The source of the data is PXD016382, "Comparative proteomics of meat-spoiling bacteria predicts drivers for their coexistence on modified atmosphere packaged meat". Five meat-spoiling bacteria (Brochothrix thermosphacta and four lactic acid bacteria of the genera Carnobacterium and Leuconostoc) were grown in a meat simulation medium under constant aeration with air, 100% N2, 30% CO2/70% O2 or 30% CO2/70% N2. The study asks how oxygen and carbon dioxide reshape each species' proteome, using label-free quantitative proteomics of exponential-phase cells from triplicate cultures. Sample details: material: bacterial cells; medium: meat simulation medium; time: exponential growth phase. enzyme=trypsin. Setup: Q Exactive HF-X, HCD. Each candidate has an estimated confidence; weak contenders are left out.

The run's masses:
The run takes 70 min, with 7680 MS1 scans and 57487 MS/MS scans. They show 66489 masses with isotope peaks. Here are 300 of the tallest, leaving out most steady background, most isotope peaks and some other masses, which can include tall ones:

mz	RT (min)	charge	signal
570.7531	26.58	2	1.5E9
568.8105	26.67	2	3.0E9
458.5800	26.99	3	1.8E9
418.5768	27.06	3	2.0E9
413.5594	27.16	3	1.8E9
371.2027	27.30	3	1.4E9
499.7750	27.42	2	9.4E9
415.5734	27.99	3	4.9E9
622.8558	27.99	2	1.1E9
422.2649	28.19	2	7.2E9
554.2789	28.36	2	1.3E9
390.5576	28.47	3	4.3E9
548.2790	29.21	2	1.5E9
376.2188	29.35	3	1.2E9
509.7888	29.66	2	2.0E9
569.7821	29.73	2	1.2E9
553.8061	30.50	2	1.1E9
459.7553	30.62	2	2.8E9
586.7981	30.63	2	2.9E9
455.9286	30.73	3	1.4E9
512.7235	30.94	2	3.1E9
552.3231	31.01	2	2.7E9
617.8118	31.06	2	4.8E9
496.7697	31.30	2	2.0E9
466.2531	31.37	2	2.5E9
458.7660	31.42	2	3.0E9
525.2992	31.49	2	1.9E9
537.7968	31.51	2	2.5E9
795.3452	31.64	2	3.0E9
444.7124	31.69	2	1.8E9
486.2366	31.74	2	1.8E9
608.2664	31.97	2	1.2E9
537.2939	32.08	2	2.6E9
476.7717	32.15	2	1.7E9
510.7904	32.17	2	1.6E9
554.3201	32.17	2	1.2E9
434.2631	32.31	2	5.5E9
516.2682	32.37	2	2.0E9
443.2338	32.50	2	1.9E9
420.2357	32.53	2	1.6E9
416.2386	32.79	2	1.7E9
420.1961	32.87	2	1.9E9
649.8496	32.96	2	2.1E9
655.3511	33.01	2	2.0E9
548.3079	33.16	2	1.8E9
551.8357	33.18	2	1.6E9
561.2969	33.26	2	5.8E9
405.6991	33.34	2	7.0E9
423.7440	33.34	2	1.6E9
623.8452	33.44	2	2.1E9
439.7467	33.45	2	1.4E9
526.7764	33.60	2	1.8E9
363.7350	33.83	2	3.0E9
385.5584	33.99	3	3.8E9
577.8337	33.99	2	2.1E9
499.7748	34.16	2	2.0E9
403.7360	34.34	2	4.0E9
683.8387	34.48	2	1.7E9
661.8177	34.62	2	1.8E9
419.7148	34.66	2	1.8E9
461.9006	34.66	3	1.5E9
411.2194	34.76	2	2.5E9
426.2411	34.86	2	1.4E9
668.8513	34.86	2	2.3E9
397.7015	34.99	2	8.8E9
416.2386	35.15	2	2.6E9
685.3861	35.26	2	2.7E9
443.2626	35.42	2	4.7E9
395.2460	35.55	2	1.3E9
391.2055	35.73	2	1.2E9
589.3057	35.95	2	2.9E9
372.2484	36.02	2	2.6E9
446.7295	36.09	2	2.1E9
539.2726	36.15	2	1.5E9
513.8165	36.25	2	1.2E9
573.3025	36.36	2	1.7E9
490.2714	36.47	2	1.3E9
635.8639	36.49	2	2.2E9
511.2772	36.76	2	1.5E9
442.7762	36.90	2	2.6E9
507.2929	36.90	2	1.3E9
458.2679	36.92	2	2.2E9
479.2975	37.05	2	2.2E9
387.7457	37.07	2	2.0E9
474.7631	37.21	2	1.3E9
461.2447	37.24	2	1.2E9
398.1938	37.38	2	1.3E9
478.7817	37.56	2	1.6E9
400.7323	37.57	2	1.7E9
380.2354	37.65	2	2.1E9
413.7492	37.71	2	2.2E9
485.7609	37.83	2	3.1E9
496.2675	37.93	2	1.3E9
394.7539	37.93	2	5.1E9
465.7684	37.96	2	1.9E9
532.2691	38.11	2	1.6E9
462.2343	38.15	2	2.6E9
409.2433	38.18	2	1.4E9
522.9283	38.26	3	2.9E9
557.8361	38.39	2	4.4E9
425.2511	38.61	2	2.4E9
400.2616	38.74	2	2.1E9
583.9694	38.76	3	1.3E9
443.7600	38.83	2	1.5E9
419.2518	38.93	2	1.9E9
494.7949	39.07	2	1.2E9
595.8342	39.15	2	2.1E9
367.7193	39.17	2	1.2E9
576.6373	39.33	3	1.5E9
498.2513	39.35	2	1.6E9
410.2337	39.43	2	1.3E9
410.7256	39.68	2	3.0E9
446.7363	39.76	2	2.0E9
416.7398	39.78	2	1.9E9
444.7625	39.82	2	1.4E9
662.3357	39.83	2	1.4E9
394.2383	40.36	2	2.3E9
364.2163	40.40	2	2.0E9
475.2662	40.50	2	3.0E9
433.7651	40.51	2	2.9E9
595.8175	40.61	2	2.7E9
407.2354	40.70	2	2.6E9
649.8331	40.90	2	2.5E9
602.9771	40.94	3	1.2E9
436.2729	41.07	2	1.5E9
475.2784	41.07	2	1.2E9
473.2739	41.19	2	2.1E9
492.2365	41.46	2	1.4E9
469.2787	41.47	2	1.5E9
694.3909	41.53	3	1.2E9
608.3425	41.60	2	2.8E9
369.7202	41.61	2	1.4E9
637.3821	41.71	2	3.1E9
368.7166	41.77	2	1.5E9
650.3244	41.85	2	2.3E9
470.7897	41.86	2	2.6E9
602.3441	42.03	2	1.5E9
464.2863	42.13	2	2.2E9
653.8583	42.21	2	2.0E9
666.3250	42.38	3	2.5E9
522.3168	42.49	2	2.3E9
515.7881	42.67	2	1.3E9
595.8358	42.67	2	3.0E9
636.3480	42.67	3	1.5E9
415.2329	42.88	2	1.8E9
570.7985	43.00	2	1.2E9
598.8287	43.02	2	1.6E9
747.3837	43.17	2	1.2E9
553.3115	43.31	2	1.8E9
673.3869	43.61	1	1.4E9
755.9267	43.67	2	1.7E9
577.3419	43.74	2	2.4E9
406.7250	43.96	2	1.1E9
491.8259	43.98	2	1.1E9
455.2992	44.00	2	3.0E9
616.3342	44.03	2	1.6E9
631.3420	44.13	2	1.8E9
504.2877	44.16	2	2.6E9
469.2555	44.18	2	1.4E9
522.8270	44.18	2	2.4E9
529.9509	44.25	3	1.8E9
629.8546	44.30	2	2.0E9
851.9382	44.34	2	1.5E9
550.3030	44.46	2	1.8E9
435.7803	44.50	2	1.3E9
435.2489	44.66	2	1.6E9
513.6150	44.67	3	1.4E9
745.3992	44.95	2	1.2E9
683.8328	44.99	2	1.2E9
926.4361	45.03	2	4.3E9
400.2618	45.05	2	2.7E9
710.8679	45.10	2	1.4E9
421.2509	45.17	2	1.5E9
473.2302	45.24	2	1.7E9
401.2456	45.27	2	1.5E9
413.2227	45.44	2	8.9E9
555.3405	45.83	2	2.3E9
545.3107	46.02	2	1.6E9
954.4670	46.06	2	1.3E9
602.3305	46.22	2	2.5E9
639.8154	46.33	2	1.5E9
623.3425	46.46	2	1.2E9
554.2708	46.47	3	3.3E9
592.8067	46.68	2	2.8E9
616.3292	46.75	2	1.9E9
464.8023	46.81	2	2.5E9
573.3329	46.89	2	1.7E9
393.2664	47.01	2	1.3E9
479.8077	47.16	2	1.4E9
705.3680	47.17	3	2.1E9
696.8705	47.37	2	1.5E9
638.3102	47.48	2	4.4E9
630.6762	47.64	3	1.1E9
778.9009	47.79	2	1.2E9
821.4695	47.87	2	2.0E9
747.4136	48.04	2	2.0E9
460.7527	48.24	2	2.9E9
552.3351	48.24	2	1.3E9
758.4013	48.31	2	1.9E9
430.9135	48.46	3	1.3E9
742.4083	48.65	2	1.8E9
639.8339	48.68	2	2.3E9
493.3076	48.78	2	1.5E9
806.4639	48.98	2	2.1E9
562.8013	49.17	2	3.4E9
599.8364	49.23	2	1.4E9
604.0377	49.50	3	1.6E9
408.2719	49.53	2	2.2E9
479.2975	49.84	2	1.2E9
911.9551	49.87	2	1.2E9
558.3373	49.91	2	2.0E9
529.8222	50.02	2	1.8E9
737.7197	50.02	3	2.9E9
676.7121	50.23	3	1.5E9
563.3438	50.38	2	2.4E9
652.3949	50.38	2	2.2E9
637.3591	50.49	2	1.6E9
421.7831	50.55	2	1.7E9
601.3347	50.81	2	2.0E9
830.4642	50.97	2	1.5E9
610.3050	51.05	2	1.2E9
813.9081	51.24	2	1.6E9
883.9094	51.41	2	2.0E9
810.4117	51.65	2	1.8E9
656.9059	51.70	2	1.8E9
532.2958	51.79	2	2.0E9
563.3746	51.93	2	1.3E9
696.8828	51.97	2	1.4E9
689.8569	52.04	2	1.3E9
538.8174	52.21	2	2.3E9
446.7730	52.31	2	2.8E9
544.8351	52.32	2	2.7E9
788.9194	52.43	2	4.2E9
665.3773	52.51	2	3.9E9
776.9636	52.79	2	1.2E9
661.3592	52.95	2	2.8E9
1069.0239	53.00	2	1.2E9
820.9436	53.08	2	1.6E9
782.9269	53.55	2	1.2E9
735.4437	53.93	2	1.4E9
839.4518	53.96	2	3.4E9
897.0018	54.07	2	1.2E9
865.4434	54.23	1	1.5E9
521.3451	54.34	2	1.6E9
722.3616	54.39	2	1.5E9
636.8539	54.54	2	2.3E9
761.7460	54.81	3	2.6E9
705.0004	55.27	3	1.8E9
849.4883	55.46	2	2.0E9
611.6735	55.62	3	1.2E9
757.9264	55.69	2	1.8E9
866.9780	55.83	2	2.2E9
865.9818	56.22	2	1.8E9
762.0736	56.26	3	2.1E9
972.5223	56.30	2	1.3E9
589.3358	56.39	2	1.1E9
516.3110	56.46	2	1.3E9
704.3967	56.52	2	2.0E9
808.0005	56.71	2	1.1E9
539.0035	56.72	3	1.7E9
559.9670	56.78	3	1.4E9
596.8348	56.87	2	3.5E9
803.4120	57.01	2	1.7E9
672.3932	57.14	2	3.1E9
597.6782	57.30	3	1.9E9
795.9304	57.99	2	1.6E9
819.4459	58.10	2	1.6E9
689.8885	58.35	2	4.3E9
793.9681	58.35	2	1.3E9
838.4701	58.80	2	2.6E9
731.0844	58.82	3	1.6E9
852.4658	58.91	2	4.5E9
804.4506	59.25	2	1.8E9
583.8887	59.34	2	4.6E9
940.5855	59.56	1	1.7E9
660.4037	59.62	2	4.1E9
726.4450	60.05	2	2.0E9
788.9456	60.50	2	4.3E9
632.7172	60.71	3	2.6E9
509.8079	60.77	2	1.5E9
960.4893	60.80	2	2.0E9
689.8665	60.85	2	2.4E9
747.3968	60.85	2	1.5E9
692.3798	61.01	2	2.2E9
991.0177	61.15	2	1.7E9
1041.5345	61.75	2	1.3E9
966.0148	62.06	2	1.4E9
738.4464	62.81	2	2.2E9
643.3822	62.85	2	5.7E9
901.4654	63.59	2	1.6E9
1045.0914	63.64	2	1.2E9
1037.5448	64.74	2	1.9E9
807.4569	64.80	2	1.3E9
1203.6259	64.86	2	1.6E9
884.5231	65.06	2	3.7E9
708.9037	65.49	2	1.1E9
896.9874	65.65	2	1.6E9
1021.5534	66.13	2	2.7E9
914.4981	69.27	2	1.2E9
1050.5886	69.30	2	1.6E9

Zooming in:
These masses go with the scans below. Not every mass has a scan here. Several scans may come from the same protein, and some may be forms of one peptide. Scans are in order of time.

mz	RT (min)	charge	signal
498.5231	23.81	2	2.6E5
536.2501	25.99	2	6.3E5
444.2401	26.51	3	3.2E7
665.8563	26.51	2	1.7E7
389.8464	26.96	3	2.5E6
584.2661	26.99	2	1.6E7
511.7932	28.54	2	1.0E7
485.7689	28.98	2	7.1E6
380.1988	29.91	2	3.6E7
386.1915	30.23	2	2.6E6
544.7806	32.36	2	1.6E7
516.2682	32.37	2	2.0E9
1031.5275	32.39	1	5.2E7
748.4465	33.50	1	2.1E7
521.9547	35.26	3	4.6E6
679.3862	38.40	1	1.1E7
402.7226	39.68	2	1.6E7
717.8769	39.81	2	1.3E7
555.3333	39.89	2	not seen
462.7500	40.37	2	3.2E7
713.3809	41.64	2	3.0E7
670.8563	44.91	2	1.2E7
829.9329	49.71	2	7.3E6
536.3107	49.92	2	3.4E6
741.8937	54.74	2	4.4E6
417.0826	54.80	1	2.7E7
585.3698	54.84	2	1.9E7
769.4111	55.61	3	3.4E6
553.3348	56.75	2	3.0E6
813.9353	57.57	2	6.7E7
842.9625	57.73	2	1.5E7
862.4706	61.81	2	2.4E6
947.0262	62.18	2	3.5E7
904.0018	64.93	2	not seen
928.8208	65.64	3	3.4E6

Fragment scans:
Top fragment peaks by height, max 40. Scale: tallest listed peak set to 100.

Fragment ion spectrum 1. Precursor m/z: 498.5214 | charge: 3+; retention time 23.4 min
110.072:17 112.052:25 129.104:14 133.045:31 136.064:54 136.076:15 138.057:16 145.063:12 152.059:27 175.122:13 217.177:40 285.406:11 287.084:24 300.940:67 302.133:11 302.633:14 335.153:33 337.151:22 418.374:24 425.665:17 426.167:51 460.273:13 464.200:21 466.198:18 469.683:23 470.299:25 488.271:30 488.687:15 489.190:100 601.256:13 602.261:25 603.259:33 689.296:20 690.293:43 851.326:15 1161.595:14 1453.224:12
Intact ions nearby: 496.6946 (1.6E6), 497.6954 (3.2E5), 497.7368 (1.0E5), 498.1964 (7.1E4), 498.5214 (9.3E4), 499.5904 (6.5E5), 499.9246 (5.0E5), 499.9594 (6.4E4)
Best candidate: none found

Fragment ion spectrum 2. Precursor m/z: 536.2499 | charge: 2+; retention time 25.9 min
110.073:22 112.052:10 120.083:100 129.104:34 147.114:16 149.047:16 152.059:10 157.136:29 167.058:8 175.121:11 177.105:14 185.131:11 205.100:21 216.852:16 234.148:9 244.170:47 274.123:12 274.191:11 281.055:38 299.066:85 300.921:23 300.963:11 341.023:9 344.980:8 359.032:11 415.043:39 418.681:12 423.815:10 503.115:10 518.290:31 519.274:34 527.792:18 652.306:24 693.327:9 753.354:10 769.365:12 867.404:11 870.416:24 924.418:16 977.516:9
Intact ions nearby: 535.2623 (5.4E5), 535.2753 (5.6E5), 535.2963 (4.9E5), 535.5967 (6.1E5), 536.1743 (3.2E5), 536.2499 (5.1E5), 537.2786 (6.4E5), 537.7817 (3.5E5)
Best candidate: FGNTGM(+15.99)DVSK
Chance of being right: 0.99
Peak annotations: {"y1": 147.114, "y2": 234.148, "y6": 652.306, "y7": 753.354, "y8": 867.404, "y9": 924.418, "b2": 205.100, "y1-H2O": 129.104, "a2": 177.105, "immonium F": 120.083}

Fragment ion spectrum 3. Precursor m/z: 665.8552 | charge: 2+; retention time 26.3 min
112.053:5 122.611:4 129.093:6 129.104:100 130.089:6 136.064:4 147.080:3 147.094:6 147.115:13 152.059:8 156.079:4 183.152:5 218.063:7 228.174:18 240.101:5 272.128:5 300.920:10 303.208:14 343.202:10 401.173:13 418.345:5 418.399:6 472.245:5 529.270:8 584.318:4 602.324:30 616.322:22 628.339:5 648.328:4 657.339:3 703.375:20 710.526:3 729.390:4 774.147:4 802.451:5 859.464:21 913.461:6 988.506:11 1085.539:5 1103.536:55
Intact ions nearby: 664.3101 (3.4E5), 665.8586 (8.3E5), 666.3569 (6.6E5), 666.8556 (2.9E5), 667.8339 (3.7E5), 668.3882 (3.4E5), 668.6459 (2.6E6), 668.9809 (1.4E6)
Best candidate: VKDEGVTPSDGVK
Chance of being right: 0.99
Peak annotations: {"y1": 147.115, "y3": 303.208, "y6": 602.324, "y7": 703.375, "y8": 802.451, "y9": 859.464, "y10": 988.506, "y11": 1103.536, "y12^2+": 616.322, "b2": 228.174, "b3": 343.202, "b4": 472.245, "b5": 529.270, "b6": 628.339, "b7": 729.390, "b11": 1085.539, "y1-H2O": 129.104, "y1-NH3": 130.089, "y6-H2O": 584.318, "prec-NH3^2+": 657.339, "DGV internal": 272.128, "DEGV internal": 401.173}

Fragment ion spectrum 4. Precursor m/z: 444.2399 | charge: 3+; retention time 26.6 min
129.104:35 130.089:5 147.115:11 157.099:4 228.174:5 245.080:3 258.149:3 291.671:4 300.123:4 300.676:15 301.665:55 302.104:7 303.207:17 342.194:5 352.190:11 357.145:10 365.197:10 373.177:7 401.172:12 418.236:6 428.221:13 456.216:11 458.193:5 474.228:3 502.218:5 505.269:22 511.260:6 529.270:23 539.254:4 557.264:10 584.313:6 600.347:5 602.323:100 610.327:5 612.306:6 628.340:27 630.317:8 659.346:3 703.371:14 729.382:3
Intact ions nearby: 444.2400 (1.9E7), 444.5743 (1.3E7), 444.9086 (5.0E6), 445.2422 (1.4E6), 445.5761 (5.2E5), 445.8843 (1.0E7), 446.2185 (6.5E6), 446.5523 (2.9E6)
Same neutral mass as scan 3, in a different charge state and at about the same time. Shared peaks include scan 3's b2, b5, b6, b7, y1, y3, y6 and y7.
Best candidate: VKDEGVTPSDGVK
Chance of being right: 0.99
Peak annotations: {"y1": 147.115, "y3": 303.207, "y4": 418.236, "y5": 505.269, "y6": 602.323, "y6^2+": 301.665, "y7": 703.371, "y7^2+": 352.190, "b2": 228.174, "b5": 529.270, "b6": 628.340, "b7": 729.382, "b7^2+": 365.197, "y1-H2O": 129.104, "y1-NH3": 130.089, "y6-H2O": 584.313, "b5-H2O": 511.260, "b6-H2O": 610.327, "a6": 600.347, "GV internal": 157.099, "DE internal": 245.080, "GVT internal": 258.149, "PSD internal": 300.123, "DEG internal": 302.104, "PSDG internal": 357.145, "KDE internal": 373.177, "DEGV internal": 401.172, "PSDGV internal": 456.216}

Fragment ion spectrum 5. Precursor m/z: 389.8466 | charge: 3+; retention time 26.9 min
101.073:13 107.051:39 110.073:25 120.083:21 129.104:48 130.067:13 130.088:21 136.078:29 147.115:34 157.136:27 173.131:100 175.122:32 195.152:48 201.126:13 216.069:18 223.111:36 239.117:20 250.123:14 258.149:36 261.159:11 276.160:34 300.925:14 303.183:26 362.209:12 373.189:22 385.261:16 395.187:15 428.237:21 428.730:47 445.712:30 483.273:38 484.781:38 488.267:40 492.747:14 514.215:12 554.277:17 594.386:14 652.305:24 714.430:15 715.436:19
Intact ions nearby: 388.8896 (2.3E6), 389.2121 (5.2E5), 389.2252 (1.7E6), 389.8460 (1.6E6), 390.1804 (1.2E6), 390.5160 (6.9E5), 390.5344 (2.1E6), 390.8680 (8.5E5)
Best candidate: NYTHFNDEK
Chance of being right: 0.99
Peak annotations: {"y1": 147.115, "y2": 276.160, "y5": 652.305, "y6^2+": 395.187, "y7^2+": 445.712, "y1-H2O": 129.104, "y1-NH3": 130.088, "y2-H2O": 258.149, "a2": 250.123, "HFND internal": 514.215, "immonium H": 110.073, "immonium F": 120.083, "immonium Y": 136.078}

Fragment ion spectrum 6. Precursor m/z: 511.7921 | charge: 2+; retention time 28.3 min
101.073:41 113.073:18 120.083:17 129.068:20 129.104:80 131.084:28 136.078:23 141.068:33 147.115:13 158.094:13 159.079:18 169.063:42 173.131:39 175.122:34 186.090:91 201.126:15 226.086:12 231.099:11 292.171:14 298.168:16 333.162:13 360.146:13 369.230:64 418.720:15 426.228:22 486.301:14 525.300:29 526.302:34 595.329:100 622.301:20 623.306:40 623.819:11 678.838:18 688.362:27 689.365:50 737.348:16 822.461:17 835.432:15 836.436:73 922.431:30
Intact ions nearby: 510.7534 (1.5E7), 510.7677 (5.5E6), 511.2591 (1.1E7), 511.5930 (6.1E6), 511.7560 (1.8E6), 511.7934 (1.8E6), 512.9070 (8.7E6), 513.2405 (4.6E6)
Best candidate: SLAQHPELK
Chance of being right: 0.90
Peak annotations: {"y1": 147.115, "y4": 486.301, "y7": 822.461, "b2": 201.126, "a2": 173.131}

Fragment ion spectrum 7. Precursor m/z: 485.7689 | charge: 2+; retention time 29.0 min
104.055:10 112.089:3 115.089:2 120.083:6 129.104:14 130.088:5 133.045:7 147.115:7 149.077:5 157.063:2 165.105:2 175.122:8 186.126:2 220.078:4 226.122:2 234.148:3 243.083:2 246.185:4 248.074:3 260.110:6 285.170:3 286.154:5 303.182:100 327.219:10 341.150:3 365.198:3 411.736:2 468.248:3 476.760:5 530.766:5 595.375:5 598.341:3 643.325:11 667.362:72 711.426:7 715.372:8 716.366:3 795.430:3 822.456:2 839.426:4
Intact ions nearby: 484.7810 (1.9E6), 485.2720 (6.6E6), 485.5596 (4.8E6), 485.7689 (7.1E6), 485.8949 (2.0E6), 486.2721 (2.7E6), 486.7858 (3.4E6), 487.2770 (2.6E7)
Best candidate: MQINHLSK
Chance of being right: 0.90
Peak annotations: {"y1": 147.115, "y2": 234.148, "y5": 598.341, "y6": 711.426, "b2": 260.110, "y1-H2O": 129.104, "y1-NH3": 130.088, "y7-NH3": 822.456, "y7-NH3^2+": 411.736, "b2-NH3": 243.083, "prec-H2O^2+": 476.760, "immonium M": 104.055}

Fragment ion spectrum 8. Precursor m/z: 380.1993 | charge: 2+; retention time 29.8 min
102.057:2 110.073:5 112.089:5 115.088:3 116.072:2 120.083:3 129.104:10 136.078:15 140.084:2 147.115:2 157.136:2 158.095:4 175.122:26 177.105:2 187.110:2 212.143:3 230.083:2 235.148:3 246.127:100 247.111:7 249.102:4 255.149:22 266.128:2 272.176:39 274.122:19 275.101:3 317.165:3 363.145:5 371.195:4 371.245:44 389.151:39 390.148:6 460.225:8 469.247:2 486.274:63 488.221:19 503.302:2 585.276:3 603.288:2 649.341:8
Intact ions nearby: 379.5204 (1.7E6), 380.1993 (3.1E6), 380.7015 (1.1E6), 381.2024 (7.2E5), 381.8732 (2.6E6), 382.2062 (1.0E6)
Best candidate: VGT(-18.01)M(+15.99)TPR
Chance of being right: 0.45
Alternatives: VGTM(+15.99)T(-18.01)PR (confidence 0.40)
Peak annotations for the leading candidate: {"y1": 175.122, "y2": 272.176, "y5": 603.288, "b5": 488.221, "b6": 585.276, "y1-NH3": 158.095, "y2-NH3": 255.149, "a2": 129.104, "a3": 212.143, "a5": 460.225, "prec-H2O^2+": 371.195, "GT(-18.01)M(+15.99)T internal": 389.151, "immonium R-NH3": 112.089}

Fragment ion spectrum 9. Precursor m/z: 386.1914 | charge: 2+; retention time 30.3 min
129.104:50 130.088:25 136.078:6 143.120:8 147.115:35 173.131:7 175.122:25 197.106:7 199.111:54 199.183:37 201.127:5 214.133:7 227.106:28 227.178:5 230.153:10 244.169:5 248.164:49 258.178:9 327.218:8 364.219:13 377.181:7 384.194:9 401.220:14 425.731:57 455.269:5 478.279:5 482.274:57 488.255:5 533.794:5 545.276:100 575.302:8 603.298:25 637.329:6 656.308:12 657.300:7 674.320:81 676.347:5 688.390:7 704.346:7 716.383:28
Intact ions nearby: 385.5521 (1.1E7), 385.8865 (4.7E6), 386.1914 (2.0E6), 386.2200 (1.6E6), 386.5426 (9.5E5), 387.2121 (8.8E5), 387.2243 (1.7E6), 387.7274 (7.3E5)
Best candidate: PEGSPER
Chance of being right: 0.99
Peak annotations: {"y1": 175.122, "y3": 401.220, "y4": 488.255, "y5": 545.276, "y6": 674.320, "b2": 227.106, "y3-NH3": 384.194, "y6-H2O": 656.308, "y6-NH3": 657.300, "a2": 199.111, "prec-H2O^2+": 377.181}

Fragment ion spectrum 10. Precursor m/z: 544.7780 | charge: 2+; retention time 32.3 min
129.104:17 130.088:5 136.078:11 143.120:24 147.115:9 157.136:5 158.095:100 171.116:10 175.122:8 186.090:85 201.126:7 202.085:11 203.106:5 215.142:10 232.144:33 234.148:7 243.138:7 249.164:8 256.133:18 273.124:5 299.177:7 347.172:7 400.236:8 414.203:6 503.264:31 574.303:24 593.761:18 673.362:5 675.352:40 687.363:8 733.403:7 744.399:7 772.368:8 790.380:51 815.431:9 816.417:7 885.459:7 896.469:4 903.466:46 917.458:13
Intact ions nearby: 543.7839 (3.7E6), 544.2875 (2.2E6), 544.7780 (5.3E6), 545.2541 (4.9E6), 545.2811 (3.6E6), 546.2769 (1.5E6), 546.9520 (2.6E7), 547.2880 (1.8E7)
Best candidate: (+57.02)-GALDTAGVDGR
Chance of being right: 0.70
Peak annotations: {"y1": 175.122, "y2": 232.144, "y3": 347.172, "y5": 503.264, "y6": 574.303, "y7": 675.352, "y8": 790.380, "y9": 903.466, "b2": 186.090, "b3": 299.177, "b4": 414.203, "y8-H2O": 772.368, "y9-H2O": 885.459, "a2": 158.095}

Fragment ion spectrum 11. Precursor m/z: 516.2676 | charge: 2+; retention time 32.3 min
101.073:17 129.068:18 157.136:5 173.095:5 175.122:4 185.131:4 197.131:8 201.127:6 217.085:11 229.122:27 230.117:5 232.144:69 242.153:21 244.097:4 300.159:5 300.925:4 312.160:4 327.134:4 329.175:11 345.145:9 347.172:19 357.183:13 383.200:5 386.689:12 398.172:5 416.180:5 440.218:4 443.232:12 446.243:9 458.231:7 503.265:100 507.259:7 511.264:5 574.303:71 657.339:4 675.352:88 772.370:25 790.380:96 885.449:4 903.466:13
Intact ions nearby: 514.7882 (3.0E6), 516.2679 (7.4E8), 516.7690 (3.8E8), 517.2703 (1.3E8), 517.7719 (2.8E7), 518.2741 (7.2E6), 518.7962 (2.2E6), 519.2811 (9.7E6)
Best candidate: GALDTAGVDGR
Chance of being right: 0.99
Peak annotations: {"y1": 175.122, "y2": 232.144, "y3": 347.172, "y4": 446.243, "y5": 503.265, "y6": 574.303, "y7": 675.352, "y8": 790.380, "y9": 903.466, "b2": 129.068, "b3": 242.153, "b4": 357.183, "b5": 458.231, "y7-H2O": 657.339, "y7-H2O^2+": 329.175, "y8-H2O": 772.370, "y8-H2O^2+": 386.689, "y9-H2O": 885.449, "y9-H2O^2+": 443.232, "b5-H2O": 440.218, "b6-H2O": 511.264, "a2": 101.073, "prec-H2O^2+": 507.259, "AL-CO internal": 157.136, "TA internal": 173.095, "AL internal": 185.131, "LD-CO internal": 201.127, "DT internal": 217.085, "LD internal": 229.122, "TAG internal": 230.117, "ALD internal": 300.159, "DTAG internal": 345.145}

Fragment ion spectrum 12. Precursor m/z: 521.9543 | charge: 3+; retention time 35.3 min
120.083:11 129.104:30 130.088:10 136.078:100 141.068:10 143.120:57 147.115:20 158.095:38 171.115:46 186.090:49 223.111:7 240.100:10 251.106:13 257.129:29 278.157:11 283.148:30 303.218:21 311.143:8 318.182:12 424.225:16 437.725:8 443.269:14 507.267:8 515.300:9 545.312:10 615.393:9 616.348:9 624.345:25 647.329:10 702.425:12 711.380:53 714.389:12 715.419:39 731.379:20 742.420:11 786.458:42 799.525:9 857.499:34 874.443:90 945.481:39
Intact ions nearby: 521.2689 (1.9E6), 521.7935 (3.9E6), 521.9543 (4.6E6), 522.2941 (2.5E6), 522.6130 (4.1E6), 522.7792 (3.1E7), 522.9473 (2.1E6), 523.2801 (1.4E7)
Best candidate: KGSAVVGDM(+15.99)SGGLLQK selected as M+1
Chance of being right: 0.90
Peak annotations: {"y1": 147.115, "y6": 615.393, "y7": 702.425, "b5": 443.269, "b8": 714.389, "y1-H2O": 129.104, "y1-NH3": 130.088}

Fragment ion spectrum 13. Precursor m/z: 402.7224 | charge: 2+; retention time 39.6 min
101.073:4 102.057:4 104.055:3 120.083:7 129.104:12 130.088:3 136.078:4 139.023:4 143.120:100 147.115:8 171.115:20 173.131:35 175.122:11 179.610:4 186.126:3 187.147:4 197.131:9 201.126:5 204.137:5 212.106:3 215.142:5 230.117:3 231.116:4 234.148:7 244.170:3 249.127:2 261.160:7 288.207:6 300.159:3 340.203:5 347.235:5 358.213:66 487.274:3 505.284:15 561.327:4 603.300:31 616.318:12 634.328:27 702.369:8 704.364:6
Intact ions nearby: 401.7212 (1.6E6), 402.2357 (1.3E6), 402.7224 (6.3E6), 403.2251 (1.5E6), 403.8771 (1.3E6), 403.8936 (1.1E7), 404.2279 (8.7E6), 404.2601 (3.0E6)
Best candidate: GIEFPGGK
Chance of being right: 0.99
Peak annotations: {"y1": 147.115, "y2": 204.137, "y3": 261.160, "y4": 358.213, "y4^2+": 179.610, "y5": 505.284, "y6": 634.328, "b2": 171.115, "b3": 300.159, "y1-H2O": 129.104, "y1-NH3": 130.088, "y2-H2O": 186.126, "y4-H2O": 340.203, "y6-H2O": 616.318, "a2": 143.120, "PGG internal": 212.106, "immonium E": 102.057, "immonium F": 120.083}

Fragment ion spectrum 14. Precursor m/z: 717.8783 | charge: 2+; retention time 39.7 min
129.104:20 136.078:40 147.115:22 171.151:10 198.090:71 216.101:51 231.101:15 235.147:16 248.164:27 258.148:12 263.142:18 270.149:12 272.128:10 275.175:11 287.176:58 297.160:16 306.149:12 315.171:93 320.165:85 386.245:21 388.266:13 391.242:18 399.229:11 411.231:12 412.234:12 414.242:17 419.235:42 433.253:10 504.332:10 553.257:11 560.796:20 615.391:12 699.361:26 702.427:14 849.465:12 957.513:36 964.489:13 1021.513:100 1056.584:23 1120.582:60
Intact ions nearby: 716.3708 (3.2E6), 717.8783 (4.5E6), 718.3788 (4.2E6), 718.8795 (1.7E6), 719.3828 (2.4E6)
Best candidate: GSAVVGDM(+15.99)SGGLLQK
Chance of being right: 0.99
Peak annotations: {"y1": 147.115, "y2": 275.175, "y6": 615.391, "y7": 702.427, "y8": 849.465, "y9": 964.489, "y10": 1021.513, "y11": 1120.582, "y11^2+": 560.796, "b3": 216.101, "b4": 315.171, "b5": 414.242, "y1-H2O": 129.104, "y2-NH3": 258.148, "y10-CH4SO": 957.513, "y11-CH4SO": 1056.584, "b3-H2O": 198.090, "b4-H2O": 297.160, "a4": 287.176, "a5": 386.245, "VGD internal": 272.128}

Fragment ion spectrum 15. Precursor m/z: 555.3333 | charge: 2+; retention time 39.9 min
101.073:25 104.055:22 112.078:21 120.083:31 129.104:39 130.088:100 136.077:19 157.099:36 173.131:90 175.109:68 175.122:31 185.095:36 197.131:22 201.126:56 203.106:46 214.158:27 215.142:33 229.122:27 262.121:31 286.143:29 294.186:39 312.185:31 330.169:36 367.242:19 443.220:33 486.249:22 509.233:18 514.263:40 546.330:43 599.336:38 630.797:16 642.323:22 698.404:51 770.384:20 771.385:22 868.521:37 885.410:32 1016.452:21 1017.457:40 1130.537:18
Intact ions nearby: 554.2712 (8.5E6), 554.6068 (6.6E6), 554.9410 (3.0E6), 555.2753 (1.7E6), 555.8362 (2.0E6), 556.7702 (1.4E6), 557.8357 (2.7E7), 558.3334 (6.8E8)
Best candidate: QLGIVLSSHR
Chance of being right: 0.90
Peak annotations: {"y1": 175.122, "y4": 486.249, "y5": 599.336, "y6": 698.404, "a1": 101.073, "a2": 214.158, "prec-H2O^2+": 546.330}

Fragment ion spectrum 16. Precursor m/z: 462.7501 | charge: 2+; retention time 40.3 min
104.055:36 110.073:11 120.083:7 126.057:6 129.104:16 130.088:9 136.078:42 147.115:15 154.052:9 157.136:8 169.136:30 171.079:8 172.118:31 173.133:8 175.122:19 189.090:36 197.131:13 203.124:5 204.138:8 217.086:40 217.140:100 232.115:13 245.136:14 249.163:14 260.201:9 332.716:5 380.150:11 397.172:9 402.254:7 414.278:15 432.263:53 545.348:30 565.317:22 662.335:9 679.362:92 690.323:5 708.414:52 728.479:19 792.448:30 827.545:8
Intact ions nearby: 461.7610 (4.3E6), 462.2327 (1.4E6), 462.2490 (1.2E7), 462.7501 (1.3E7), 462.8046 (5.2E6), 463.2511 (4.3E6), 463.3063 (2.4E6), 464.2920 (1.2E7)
Best candidate: SEYISLGR
Chance of being right: 0.99
Peak annotations: {"y1": 175.122, "y4": 432.263, "y5": 545.348, "y6": 708.414, "b2": 217.086, "b3": 380.150, "a2": 189.090, "immonium Y": 136.078}

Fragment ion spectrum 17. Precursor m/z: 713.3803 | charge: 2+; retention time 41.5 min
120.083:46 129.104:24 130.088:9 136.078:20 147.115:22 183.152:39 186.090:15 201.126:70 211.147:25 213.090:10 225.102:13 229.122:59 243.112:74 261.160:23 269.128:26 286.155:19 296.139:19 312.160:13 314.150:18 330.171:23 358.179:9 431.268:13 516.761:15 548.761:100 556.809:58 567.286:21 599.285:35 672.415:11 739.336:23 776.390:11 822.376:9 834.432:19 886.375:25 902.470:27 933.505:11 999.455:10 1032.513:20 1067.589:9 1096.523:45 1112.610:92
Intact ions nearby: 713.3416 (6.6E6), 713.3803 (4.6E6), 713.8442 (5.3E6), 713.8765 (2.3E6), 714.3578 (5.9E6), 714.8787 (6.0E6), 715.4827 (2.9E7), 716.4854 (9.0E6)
Best candidate: ANGAPIDDGAINGIK
Chance of being right: 0.99
Peak annotations: {"y1": 147.115, "y4": 431.268, "y7": 672.415, "y9": 902.470, "y11": 1112.610, "y11^2+": 556.809, "b2": 186.090, "b3": 243.112, "b4": 314.150, "y1-H2O": 129.104, "y1-NH3": 130.088, "b3-H2O": 225.102, "b4-H2O": 296.139, "a4": 286.155}

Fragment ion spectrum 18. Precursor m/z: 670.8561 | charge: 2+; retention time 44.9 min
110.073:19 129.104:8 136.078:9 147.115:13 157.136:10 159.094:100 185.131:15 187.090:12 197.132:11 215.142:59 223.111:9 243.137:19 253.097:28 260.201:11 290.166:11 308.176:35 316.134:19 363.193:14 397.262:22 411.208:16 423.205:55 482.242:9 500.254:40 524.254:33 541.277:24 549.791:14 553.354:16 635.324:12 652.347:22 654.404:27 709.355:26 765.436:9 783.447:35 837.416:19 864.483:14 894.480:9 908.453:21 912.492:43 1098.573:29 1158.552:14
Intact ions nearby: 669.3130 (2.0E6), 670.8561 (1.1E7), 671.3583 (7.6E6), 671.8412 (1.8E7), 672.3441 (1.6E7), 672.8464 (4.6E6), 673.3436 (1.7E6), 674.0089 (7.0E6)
Best candidate: ELWEETGVHLK
Chance of being right: 0.99
Peak annotations: {"y1": 147.115, "y2": 260.201, "y3": 397.262, "y5": 553.354, "y6": 654.404, "y7": 783.447, "y8": 912.492, "y9": 1098.573, "y9^2+": 549.791, "b2": 243.137, "y1-H2O": 129.104, "y7-H2O": 765.436, "y8-H2O": 894.480, "y9-NH3^2+": 541.277, "b3-H2O": 411.208, "a2": 215.142, "WE internal": 316.134, "immonium H": 110.073, "immonium W": 159.094}
Likely interfering peptide: IASYAQGFAQMR (2+, m/z 671.84): b2 185.131, y6 709.355, y7 837.416, y8 908.453, y10 1158.552

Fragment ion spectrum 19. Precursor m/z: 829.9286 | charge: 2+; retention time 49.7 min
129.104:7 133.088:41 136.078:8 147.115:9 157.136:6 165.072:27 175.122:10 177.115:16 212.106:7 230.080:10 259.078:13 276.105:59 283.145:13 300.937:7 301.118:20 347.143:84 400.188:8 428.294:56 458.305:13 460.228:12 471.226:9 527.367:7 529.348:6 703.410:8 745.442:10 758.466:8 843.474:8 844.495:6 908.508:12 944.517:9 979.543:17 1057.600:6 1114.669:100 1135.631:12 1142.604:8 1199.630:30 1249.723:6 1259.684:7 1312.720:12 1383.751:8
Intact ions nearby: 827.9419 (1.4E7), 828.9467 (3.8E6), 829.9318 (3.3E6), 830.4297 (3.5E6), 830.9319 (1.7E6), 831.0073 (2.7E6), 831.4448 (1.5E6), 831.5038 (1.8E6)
Best candidate: M(+15.99)QALGYAYAM(+15.99)VPAIK
Chance of being right: 0.99
Peak annotations: {"y1": 147.115, "y4": 428.294, "y5": 527.367, "y7": 745.442, "y8": 908.508, "y9": 979.543, "y10": 1142.604, "y11": 1199.630, "y12": 1312.720, "y13": 1383.751, "b2": 276.105, "b3": 347.143, "b4": 460.228, "y1-H2O": 129.104, "y11-CH4SO": 1135.631, "b2-CH4SO": 212.106, "b2-NH3": 259.078, "b3-CH4SO": 283.145, "immonium Y": 136.078}

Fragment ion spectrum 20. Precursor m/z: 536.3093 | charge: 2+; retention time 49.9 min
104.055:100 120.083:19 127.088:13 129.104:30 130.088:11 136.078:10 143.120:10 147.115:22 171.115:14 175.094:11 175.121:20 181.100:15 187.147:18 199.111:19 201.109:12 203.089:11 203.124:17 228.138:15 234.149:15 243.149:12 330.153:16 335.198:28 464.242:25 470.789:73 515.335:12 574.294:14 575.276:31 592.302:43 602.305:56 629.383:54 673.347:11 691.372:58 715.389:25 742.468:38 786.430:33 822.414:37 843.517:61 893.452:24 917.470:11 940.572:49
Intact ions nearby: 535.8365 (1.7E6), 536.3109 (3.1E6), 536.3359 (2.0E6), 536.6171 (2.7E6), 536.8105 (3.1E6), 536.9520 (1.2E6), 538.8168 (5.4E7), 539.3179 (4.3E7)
Best candidate: MPTINQLVR
Chance of being right: 0.99
Peak annotations: {"y1": 175.121, "y4": 515.335, "y5": 629.383, "y6": 742.468, "y7": 843.517, "y8": 940.572, "y8^2+": 470.789, "b3": 330.153, "a2": 201.109, "immonium M": 104.055}
Likely interfering peptide: NKLDMLAMVQETSK (3+, m/z 536.62): y1 147.115, y2 234.149, b2 243.149, y3 335.198, y4 464.242, y5 592.302, b5 602.305, y6 691.372, b6 715.389, b7 786.430, y7 822.414, y8 893.452, b8 917.470

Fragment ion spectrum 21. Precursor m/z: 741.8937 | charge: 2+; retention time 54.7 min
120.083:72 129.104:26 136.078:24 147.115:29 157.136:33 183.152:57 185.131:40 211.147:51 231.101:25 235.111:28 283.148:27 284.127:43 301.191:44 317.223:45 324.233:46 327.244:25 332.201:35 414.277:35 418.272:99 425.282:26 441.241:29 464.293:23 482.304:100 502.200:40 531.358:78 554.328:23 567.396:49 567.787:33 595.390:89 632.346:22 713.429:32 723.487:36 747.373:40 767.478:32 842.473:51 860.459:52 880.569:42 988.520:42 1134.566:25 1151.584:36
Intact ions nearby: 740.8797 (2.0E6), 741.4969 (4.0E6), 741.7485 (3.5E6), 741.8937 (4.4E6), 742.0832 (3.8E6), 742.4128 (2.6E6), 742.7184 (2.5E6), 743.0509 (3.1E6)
Best candidate: ALFYQLDQSLER
Chance of being right: 0.99
Peak annotations: {"y5": 632.346, "y6": 747.373, "y7": 860.459, "y8": 988.520, "y9": 1151.584, "b2": 185.131, "b3": 332.201, "y9-NH3": 1134.566, "y9-NH3^2+": 567.787, "a2": 157.136, "immonium F": 120.083, "immonium Y": 136.078}

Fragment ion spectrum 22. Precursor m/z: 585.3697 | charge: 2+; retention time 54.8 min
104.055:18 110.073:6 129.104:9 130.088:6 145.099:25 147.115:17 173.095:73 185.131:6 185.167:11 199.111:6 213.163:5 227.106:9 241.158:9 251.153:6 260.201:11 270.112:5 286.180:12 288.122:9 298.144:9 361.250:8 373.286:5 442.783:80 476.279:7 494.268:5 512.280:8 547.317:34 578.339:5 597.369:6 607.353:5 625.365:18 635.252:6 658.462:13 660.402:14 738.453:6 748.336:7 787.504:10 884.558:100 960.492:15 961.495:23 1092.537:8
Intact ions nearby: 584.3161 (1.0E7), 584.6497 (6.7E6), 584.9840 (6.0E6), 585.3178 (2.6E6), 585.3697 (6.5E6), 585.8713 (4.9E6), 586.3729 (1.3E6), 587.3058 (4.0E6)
Best candidate: TAIPEATLLLK
Chance of being right: 0.99
Peak annotations: {"y1": 147.115, "y2": 260.201, "y3": 373.286, "y6": 658.462, "y7": 787.504, "y8": 884.558, "y8^2+": 442.783, "b2": 173.095, "b3": 286.180, "b5": 512.280, "y1-H2O": 129.104, "y1-NH3": 130.088, "b5-H2O": 494.268, "a2": 145.099, "AI internal": 185.131, "PE-CO internal": 199.111, "PE internal": 227.106, "PEA internal": 298.144, "PEATLL internal": 625.365}

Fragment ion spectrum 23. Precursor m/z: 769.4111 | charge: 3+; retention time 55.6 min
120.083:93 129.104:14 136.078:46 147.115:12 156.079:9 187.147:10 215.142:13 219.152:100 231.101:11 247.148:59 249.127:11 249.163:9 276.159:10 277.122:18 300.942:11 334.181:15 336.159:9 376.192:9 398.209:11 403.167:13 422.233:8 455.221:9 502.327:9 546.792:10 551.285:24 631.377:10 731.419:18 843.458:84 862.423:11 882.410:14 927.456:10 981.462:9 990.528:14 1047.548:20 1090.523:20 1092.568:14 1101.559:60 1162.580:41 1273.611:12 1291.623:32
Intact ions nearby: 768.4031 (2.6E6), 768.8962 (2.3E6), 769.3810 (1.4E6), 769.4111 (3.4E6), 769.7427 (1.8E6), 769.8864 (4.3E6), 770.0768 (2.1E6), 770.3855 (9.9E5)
Best candidate: LTNSIEVTAYIPGIGHNLQEH
Chance of being right: 0.60
Peak annotations: {"y1": 156.079, "y10": 1101.559, "y10^2+": 551.285, "b2": 215.142, "b10": 1092.568, "b4-H2O": 398.209, "a2": 187.147, "TAY internal": 336.159, "immonium Y": 136.078}

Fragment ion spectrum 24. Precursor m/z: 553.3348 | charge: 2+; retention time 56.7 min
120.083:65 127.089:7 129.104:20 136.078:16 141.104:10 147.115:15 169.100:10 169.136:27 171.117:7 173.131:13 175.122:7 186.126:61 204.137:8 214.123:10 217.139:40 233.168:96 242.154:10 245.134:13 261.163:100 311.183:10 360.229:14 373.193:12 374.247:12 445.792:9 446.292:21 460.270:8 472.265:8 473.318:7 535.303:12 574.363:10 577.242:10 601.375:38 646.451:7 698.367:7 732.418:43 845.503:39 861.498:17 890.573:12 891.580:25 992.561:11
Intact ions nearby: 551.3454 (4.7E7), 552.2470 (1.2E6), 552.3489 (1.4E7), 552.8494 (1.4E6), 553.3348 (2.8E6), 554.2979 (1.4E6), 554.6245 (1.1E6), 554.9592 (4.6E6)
Best candidate: LFIMGALVNK
Chance of being right: 0.99
Peak annotations: {"y1": 147.115, "y3": 360.229, "y4": 473.318, "y6": 601.375, "y7": 732.418, "y9": 992.561, "b2": 261.163, "b3": 374.247, "b8": 845.503, "y1-H2O": 129.104, "a2": 233.168, "VN-CO internal": 186.126, "VN internal": 214.123, "IM-CO internal": 217.139, "GAL internal": 242.154, "IM internal": 245.134, "IMGA internal": 373.193, "immonium F": 120.083}

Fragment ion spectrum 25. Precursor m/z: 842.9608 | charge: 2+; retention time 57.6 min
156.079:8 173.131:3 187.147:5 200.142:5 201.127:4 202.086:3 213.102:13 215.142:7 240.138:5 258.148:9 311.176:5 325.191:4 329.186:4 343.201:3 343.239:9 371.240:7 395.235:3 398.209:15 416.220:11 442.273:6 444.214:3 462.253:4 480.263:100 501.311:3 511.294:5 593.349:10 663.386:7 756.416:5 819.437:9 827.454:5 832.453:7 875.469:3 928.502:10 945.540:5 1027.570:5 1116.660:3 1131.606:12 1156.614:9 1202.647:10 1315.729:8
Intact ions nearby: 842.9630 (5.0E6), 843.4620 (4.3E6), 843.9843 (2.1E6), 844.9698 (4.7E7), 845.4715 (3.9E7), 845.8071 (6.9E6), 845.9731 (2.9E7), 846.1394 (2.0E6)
Best candidate: LTNSIEVTAYIPGIGH
Chance of being right: 0.99
Peak annotations: {"y1": 156.079, "y2": 213.102, "y5": 480.263, "y6": 593.349, "y7": 756.416, "y8": 827.454, "y9": 928.502, "y10": 1027.570, "y11": 1156.614, "b2": 215.142, "b3": 329.186, "b4": 416.220, "b3-H2O": 311.176, "b4-H2O": 398.209, "b5-H2O": 511.294, "a2": 187.147, "SI-CO internal": 173.131, "SI internal": 201.127, "NS internal": 202.086, "PGIG internal": 325.191, "NSIE internal": 444.214}

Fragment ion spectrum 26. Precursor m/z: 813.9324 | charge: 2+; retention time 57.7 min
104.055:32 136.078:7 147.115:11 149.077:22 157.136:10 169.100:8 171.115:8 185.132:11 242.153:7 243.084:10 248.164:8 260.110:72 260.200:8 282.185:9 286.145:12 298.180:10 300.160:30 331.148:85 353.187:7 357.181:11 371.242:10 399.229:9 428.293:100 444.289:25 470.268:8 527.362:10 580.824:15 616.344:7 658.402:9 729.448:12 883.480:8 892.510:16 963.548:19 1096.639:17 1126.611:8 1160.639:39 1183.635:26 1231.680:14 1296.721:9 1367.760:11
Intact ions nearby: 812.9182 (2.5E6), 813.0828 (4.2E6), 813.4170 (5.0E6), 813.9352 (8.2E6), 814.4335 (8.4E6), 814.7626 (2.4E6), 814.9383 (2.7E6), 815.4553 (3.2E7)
Relative to scan 19, this peptide measures about 31.99 Da lighter. The peaks in common include that scan's y1, y4 and y5.
Best candidate: MQALGYAYAMVPAIK
Chance of being right: 0.99
Peak annotations: {"y1": 147.115, "y2": 260.200, "y4": 428.293, "y5": 527.362, "y6": 658.402, "y7": 729.448, "y8": 892.510, "y9": 963.548, "y10": 1126.611, "y11": 1183.635, "y12": 1296.721, "y13": 1367.760, "b2": 260.110, "b3": 331.148, "b2-NH3": 243.084, "AL-CO internal": 157.136, "PA internal": 169.100, "LG internal": 171.115, "AL internal": 185.132, "ALG internal": 242.153, "PAI internal": 282.185, "immonium M": 104.055, "immonium Y": 136.078}

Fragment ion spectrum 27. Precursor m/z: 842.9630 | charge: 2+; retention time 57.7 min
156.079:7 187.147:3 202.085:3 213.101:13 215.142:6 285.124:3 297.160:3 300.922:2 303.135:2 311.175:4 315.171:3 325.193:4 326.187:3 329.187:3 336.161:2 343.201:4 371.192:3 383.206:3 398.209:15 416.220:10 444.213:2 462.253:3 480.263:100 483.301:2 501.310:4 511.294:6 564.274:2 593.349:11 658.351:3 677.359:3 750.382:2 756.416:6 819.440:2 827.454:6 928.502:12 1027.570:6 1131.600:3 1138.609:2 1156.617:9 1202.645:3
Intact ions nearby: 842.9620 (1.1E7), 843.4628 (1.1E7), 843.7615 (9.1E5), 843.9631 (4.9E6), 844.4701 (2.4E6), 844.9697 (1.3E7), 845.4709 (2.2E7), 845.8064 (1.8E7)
The same precursor as scan 25 and at about the same time. Recurring here: that scan's y2, y5, y6, y7, y8, y9, y10 and y11.
Best candidate: LTNSIEVTAYIPGIGH
Chance of being right: 0.99
Peak annotations: {"y1": 156.079, "y2": 213.101, "y3": 326.187, "y4": 383.206, "y5": 480.263, "y6": 593.349, "y7": 756.416, "y8": 827.454, "y9": 928.502, "y10": 1027.570, "y11": 1156.617, "b2": 215.142, "b3": 329.187, "b4": 416.220, "b6": 658.351, "y11-H2O": 1138.609, "b3-H2O": 311.175, "b4-H2O": 398.209, "b5-H2O": 511.294, "a2": 187.147, "NS internal": 202.085, "TNS-H2O internal": 285.124, "NSI-H2O internal": 297.160, "TNS internal": 303.135, "NSI internal": 315.171, "PGIG internal": 325.193, "TAY internal": 336.161, "NSIE internal": 444.213}

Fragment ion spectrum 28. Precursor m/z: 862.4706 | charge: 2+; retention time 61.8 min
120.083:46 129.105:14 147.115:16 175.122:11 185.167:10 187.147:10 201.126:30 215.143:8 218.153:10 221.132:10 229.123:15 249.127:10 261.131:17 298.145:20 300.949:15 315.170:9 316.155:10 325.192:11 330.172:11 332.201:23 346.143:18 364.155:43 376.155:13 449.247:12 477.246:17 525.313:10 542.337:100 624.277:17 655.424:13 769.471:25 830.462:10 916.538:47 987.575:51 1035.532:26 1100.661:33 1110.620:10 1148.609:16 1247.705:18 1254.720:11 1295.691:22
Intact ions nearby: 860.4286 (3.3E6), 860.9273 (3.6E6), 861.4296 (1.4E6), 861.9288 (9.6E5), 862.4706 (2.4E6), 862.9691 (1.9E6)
Best candidate: FTDLM(+15.99)LAFNLPINAK
Chance of being right: 0.99
Peak annotations: {"y1": 147.115, "y2": 218.153, "y3": 332.201, "y5": 542.337, "y6": 655.424, "y7": 769.471, "y8": 916.538, "y9": 987.575, "y10": 1100.661, "y11": 1247.705, "b2": 249.127, "b3": 364.155, "b4": 477.246, "b5": 624.277, "y1-H2O": 129.105, "y2-NH3": 201.126, "y3-NH3": 315.170, "y5-NH3": 525.313, "b3-H2O": 346.143, "a2": 221.132, "a4": 449.247, "DL internal": 229.123, "LM(+15.99) internal": 261.131, "NLP internal": 325.192, "TDL internal": 330.172, "immonium F": 120.083}

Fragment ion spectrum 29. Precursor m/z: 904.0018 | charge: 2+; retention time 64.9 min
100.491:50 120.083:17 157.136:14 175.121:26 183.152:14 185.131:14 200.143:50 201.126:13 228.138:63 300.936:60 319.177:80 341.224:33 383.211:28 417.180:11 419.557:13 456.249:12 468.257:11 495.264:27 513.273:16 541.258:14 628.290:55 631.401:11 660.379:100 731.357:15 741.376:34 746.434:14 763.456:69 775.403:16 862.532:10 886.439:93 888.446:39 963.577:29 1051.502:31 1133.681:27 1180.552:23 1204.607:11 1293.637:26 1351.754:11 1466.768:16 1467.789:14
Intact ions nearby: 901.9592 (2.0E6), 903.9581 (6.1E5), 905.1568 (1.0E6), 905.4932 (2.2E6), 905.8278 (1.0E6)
Best candidate: not identified

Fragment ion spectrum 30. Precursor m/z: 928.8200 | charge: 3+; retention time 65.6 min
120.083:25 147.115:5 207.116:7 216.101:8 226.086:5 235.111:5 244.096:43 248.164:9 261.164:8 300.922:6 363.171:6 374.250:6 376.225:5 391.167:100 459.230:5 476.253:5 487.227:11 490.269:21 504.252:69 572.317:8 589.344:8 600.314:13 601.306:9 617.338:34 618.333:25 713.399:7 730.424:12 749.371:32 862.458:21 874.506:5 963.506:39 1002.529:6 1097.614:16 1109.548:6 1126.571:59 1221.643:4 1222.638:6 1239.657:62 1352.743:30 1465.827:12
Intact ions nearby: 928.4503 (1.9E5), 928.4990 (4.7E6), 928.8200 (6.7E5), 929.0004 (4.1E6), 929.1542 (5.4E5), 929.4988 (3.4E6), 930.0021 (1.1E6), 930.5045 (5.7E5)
Best candidate: SFFTANIFGYGGGPASIPLVFHEVEK
Chance of being right: 0.60
Peak annotations: {"y1": 147.115, "y9": 1097.614, "y13": 1465.827, "y19^2+": 1002.529, "b2": 235.111, "a2": 207.116, "immonium F": 120.083}
Likely interfering peptide: NEFLILYTLMQNQTK (2+, m/z 928.49): b2 244.096, y2 248.164, y3 376.225, b3 391.167, y4 490.269, b4 504.252, b5 617.338, y5 618.333, b6 730.424, y6 749.371, y7 862.458, y8 963.506, y9 1126.571, y10 1239.657, y11 1352.743

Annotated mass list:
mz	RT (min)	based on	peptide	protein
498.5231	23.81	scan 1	unknown	-
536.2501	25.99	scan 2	FGNTGM(+15.99)DVSK	Aldo/keto reductase (A0A1D2KZR4)
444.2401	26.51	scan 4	VKDEGVTPSDGVK	Anti-sigma B factor RsbW (A0A1D2JZT6)
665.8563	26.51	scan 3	VKDEGVTPSDGVK	Anti-sigma B factor RsbW (A0A1D2JZT6)
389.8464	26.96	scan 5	NYTHFNDEK	ABC transporter ATP-binding protein (A0A1D2K9G5)
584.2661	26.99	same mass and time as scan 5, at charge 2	NYTHFNDEK	ABC transporter ATP-binding protein (A0A1D2K9G5)
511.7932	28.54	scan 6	SLAQHPELK	ABC transporter ATP-binding protein (A0A1D2K9G5)
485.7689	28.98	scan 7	MQINHLSK	ABC transporter ATP-binding protein (A0A1D2K9G5)
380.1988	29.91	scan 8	VGT(-18.01)M(+15.99)TPR (site uncertain)	rpsL
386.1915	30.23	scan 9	PEGSPER	levG
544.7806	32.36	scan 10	(+57.02)-GALDTAGVDGR (uncertain)	rpsL, if the peptide is right
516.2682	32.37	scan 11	GALDTAGVDGR	rpsL
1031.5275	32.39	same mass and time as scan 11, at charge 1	GALDTAGVDGR	rpsL
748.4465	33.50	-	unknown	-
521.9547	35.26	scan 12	KGSAVVGDM(+15.99)SGGLLQK selected as M+1	levG
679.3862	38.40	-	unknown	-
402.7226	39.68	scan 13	GIEFPGGK	Putative 8-oxo-dGTP diphosphatase YtkD (A0A2X0QIJ6)
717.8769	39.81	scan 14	GSAVVGDM(+15.99)SGGLLQK	levG
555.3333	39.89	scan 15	QLGIVLSSHR	ABC transporter ATP-binding protein (A0A1D2K9G5)
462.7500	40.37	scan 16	SEYISLGR	Anti-sigma B factor RsbW (A0A1D2JZT6)
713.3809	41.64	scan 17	ANGAPIDDGAINGIK	levG
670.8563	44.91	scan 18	ELWEETGVHLK	Putative 8-oxo-dGTP diphosphatase YtkD (A0A2X0QIJ6)
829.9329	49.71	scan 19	M(+15.99)QALGYAYAM(+15.99)VPAIK	levG
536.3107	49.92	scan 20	MPTINQLVR	rpsL
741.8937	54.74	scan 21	ALFYQLDQSLER	Aldo/keto reductase (A0A1D2KZR4)
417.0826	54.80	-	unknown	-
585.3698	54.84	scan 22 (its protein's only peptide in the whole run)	TAIPEATLLLK	aseR (rests on one peptide)
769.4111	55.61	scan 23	LTNSIEVTAYIPGIGHNLQEH (uncertain)	rpsL, if the peptide is right
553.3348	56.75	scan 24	LFIMGALVNK	levG
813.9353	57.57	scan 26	MQALGYAYAMVPAIK	levG
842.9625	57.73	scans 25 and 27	LTNSIEVTAYIPGIGH	rpsL
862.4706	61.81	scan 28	FTDLM(+15.99)LAFNLPINAK	ABC transporter ATP-binding protein (A0A1D2K9G5)
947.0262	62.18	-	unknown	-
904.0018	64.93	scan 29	unknown	-
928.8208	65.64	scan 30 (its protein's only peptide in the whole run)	SFFTANIFGYGGGPASIPLVFHEVEK (uncertain)	chrA, if the peptide is right (rests on one peptide)

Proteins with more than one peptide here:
- Scans 2 and 21: 2 peptides of Aldo/keto reductase (CNY62_11920, A0A1D2KZR4). These scans cover residues 6-15 and 106-117 of its 326 residues.
- Scans 3, 4 and 16: 2 peptides of Anti-sigma B factor RsbW (CNY62_09385, A0A1D2JZT6). These scans cover residues 17-24 and 83-95 of its 148 residues.
- Scans 5, 6, 7, 15 and 28: 5 peptides of ABC transporter ATP-binding protein (BTBSAS_40018, A0A1D2K9G5). These scans cover residues 1-8, 63-71, 99-122 and 176-185 of its 290 residues.
- Scans 8, 11, 20, 25 and 27: 4 peptides of Small ribosomal subunit protein uS12 (rpsL, A0A1D2LJ93). These scans cover residues 1-9, 50-56, 70-85 and 113-123 of its 137 residues. Scans 10 and 23 may belong here too.
- Scans 9, 12, 14, 17, 19, 24 and 26: 6 peptides of PTS mannose transporter subunit IID (levG, A0A1D2KE59). These scans cover residues 36-50, 54-60, 93-107, 171-186 and 196-205 of its 281 residues.
- Scans 13 and 18: 2 peptides of Putative 8-oxo-dGTP diphosphatase YtkD (BTBSAS_180041, A0A2X0QIJ6). These scans cover residues 48-55 and 69-79 of its 164 residues.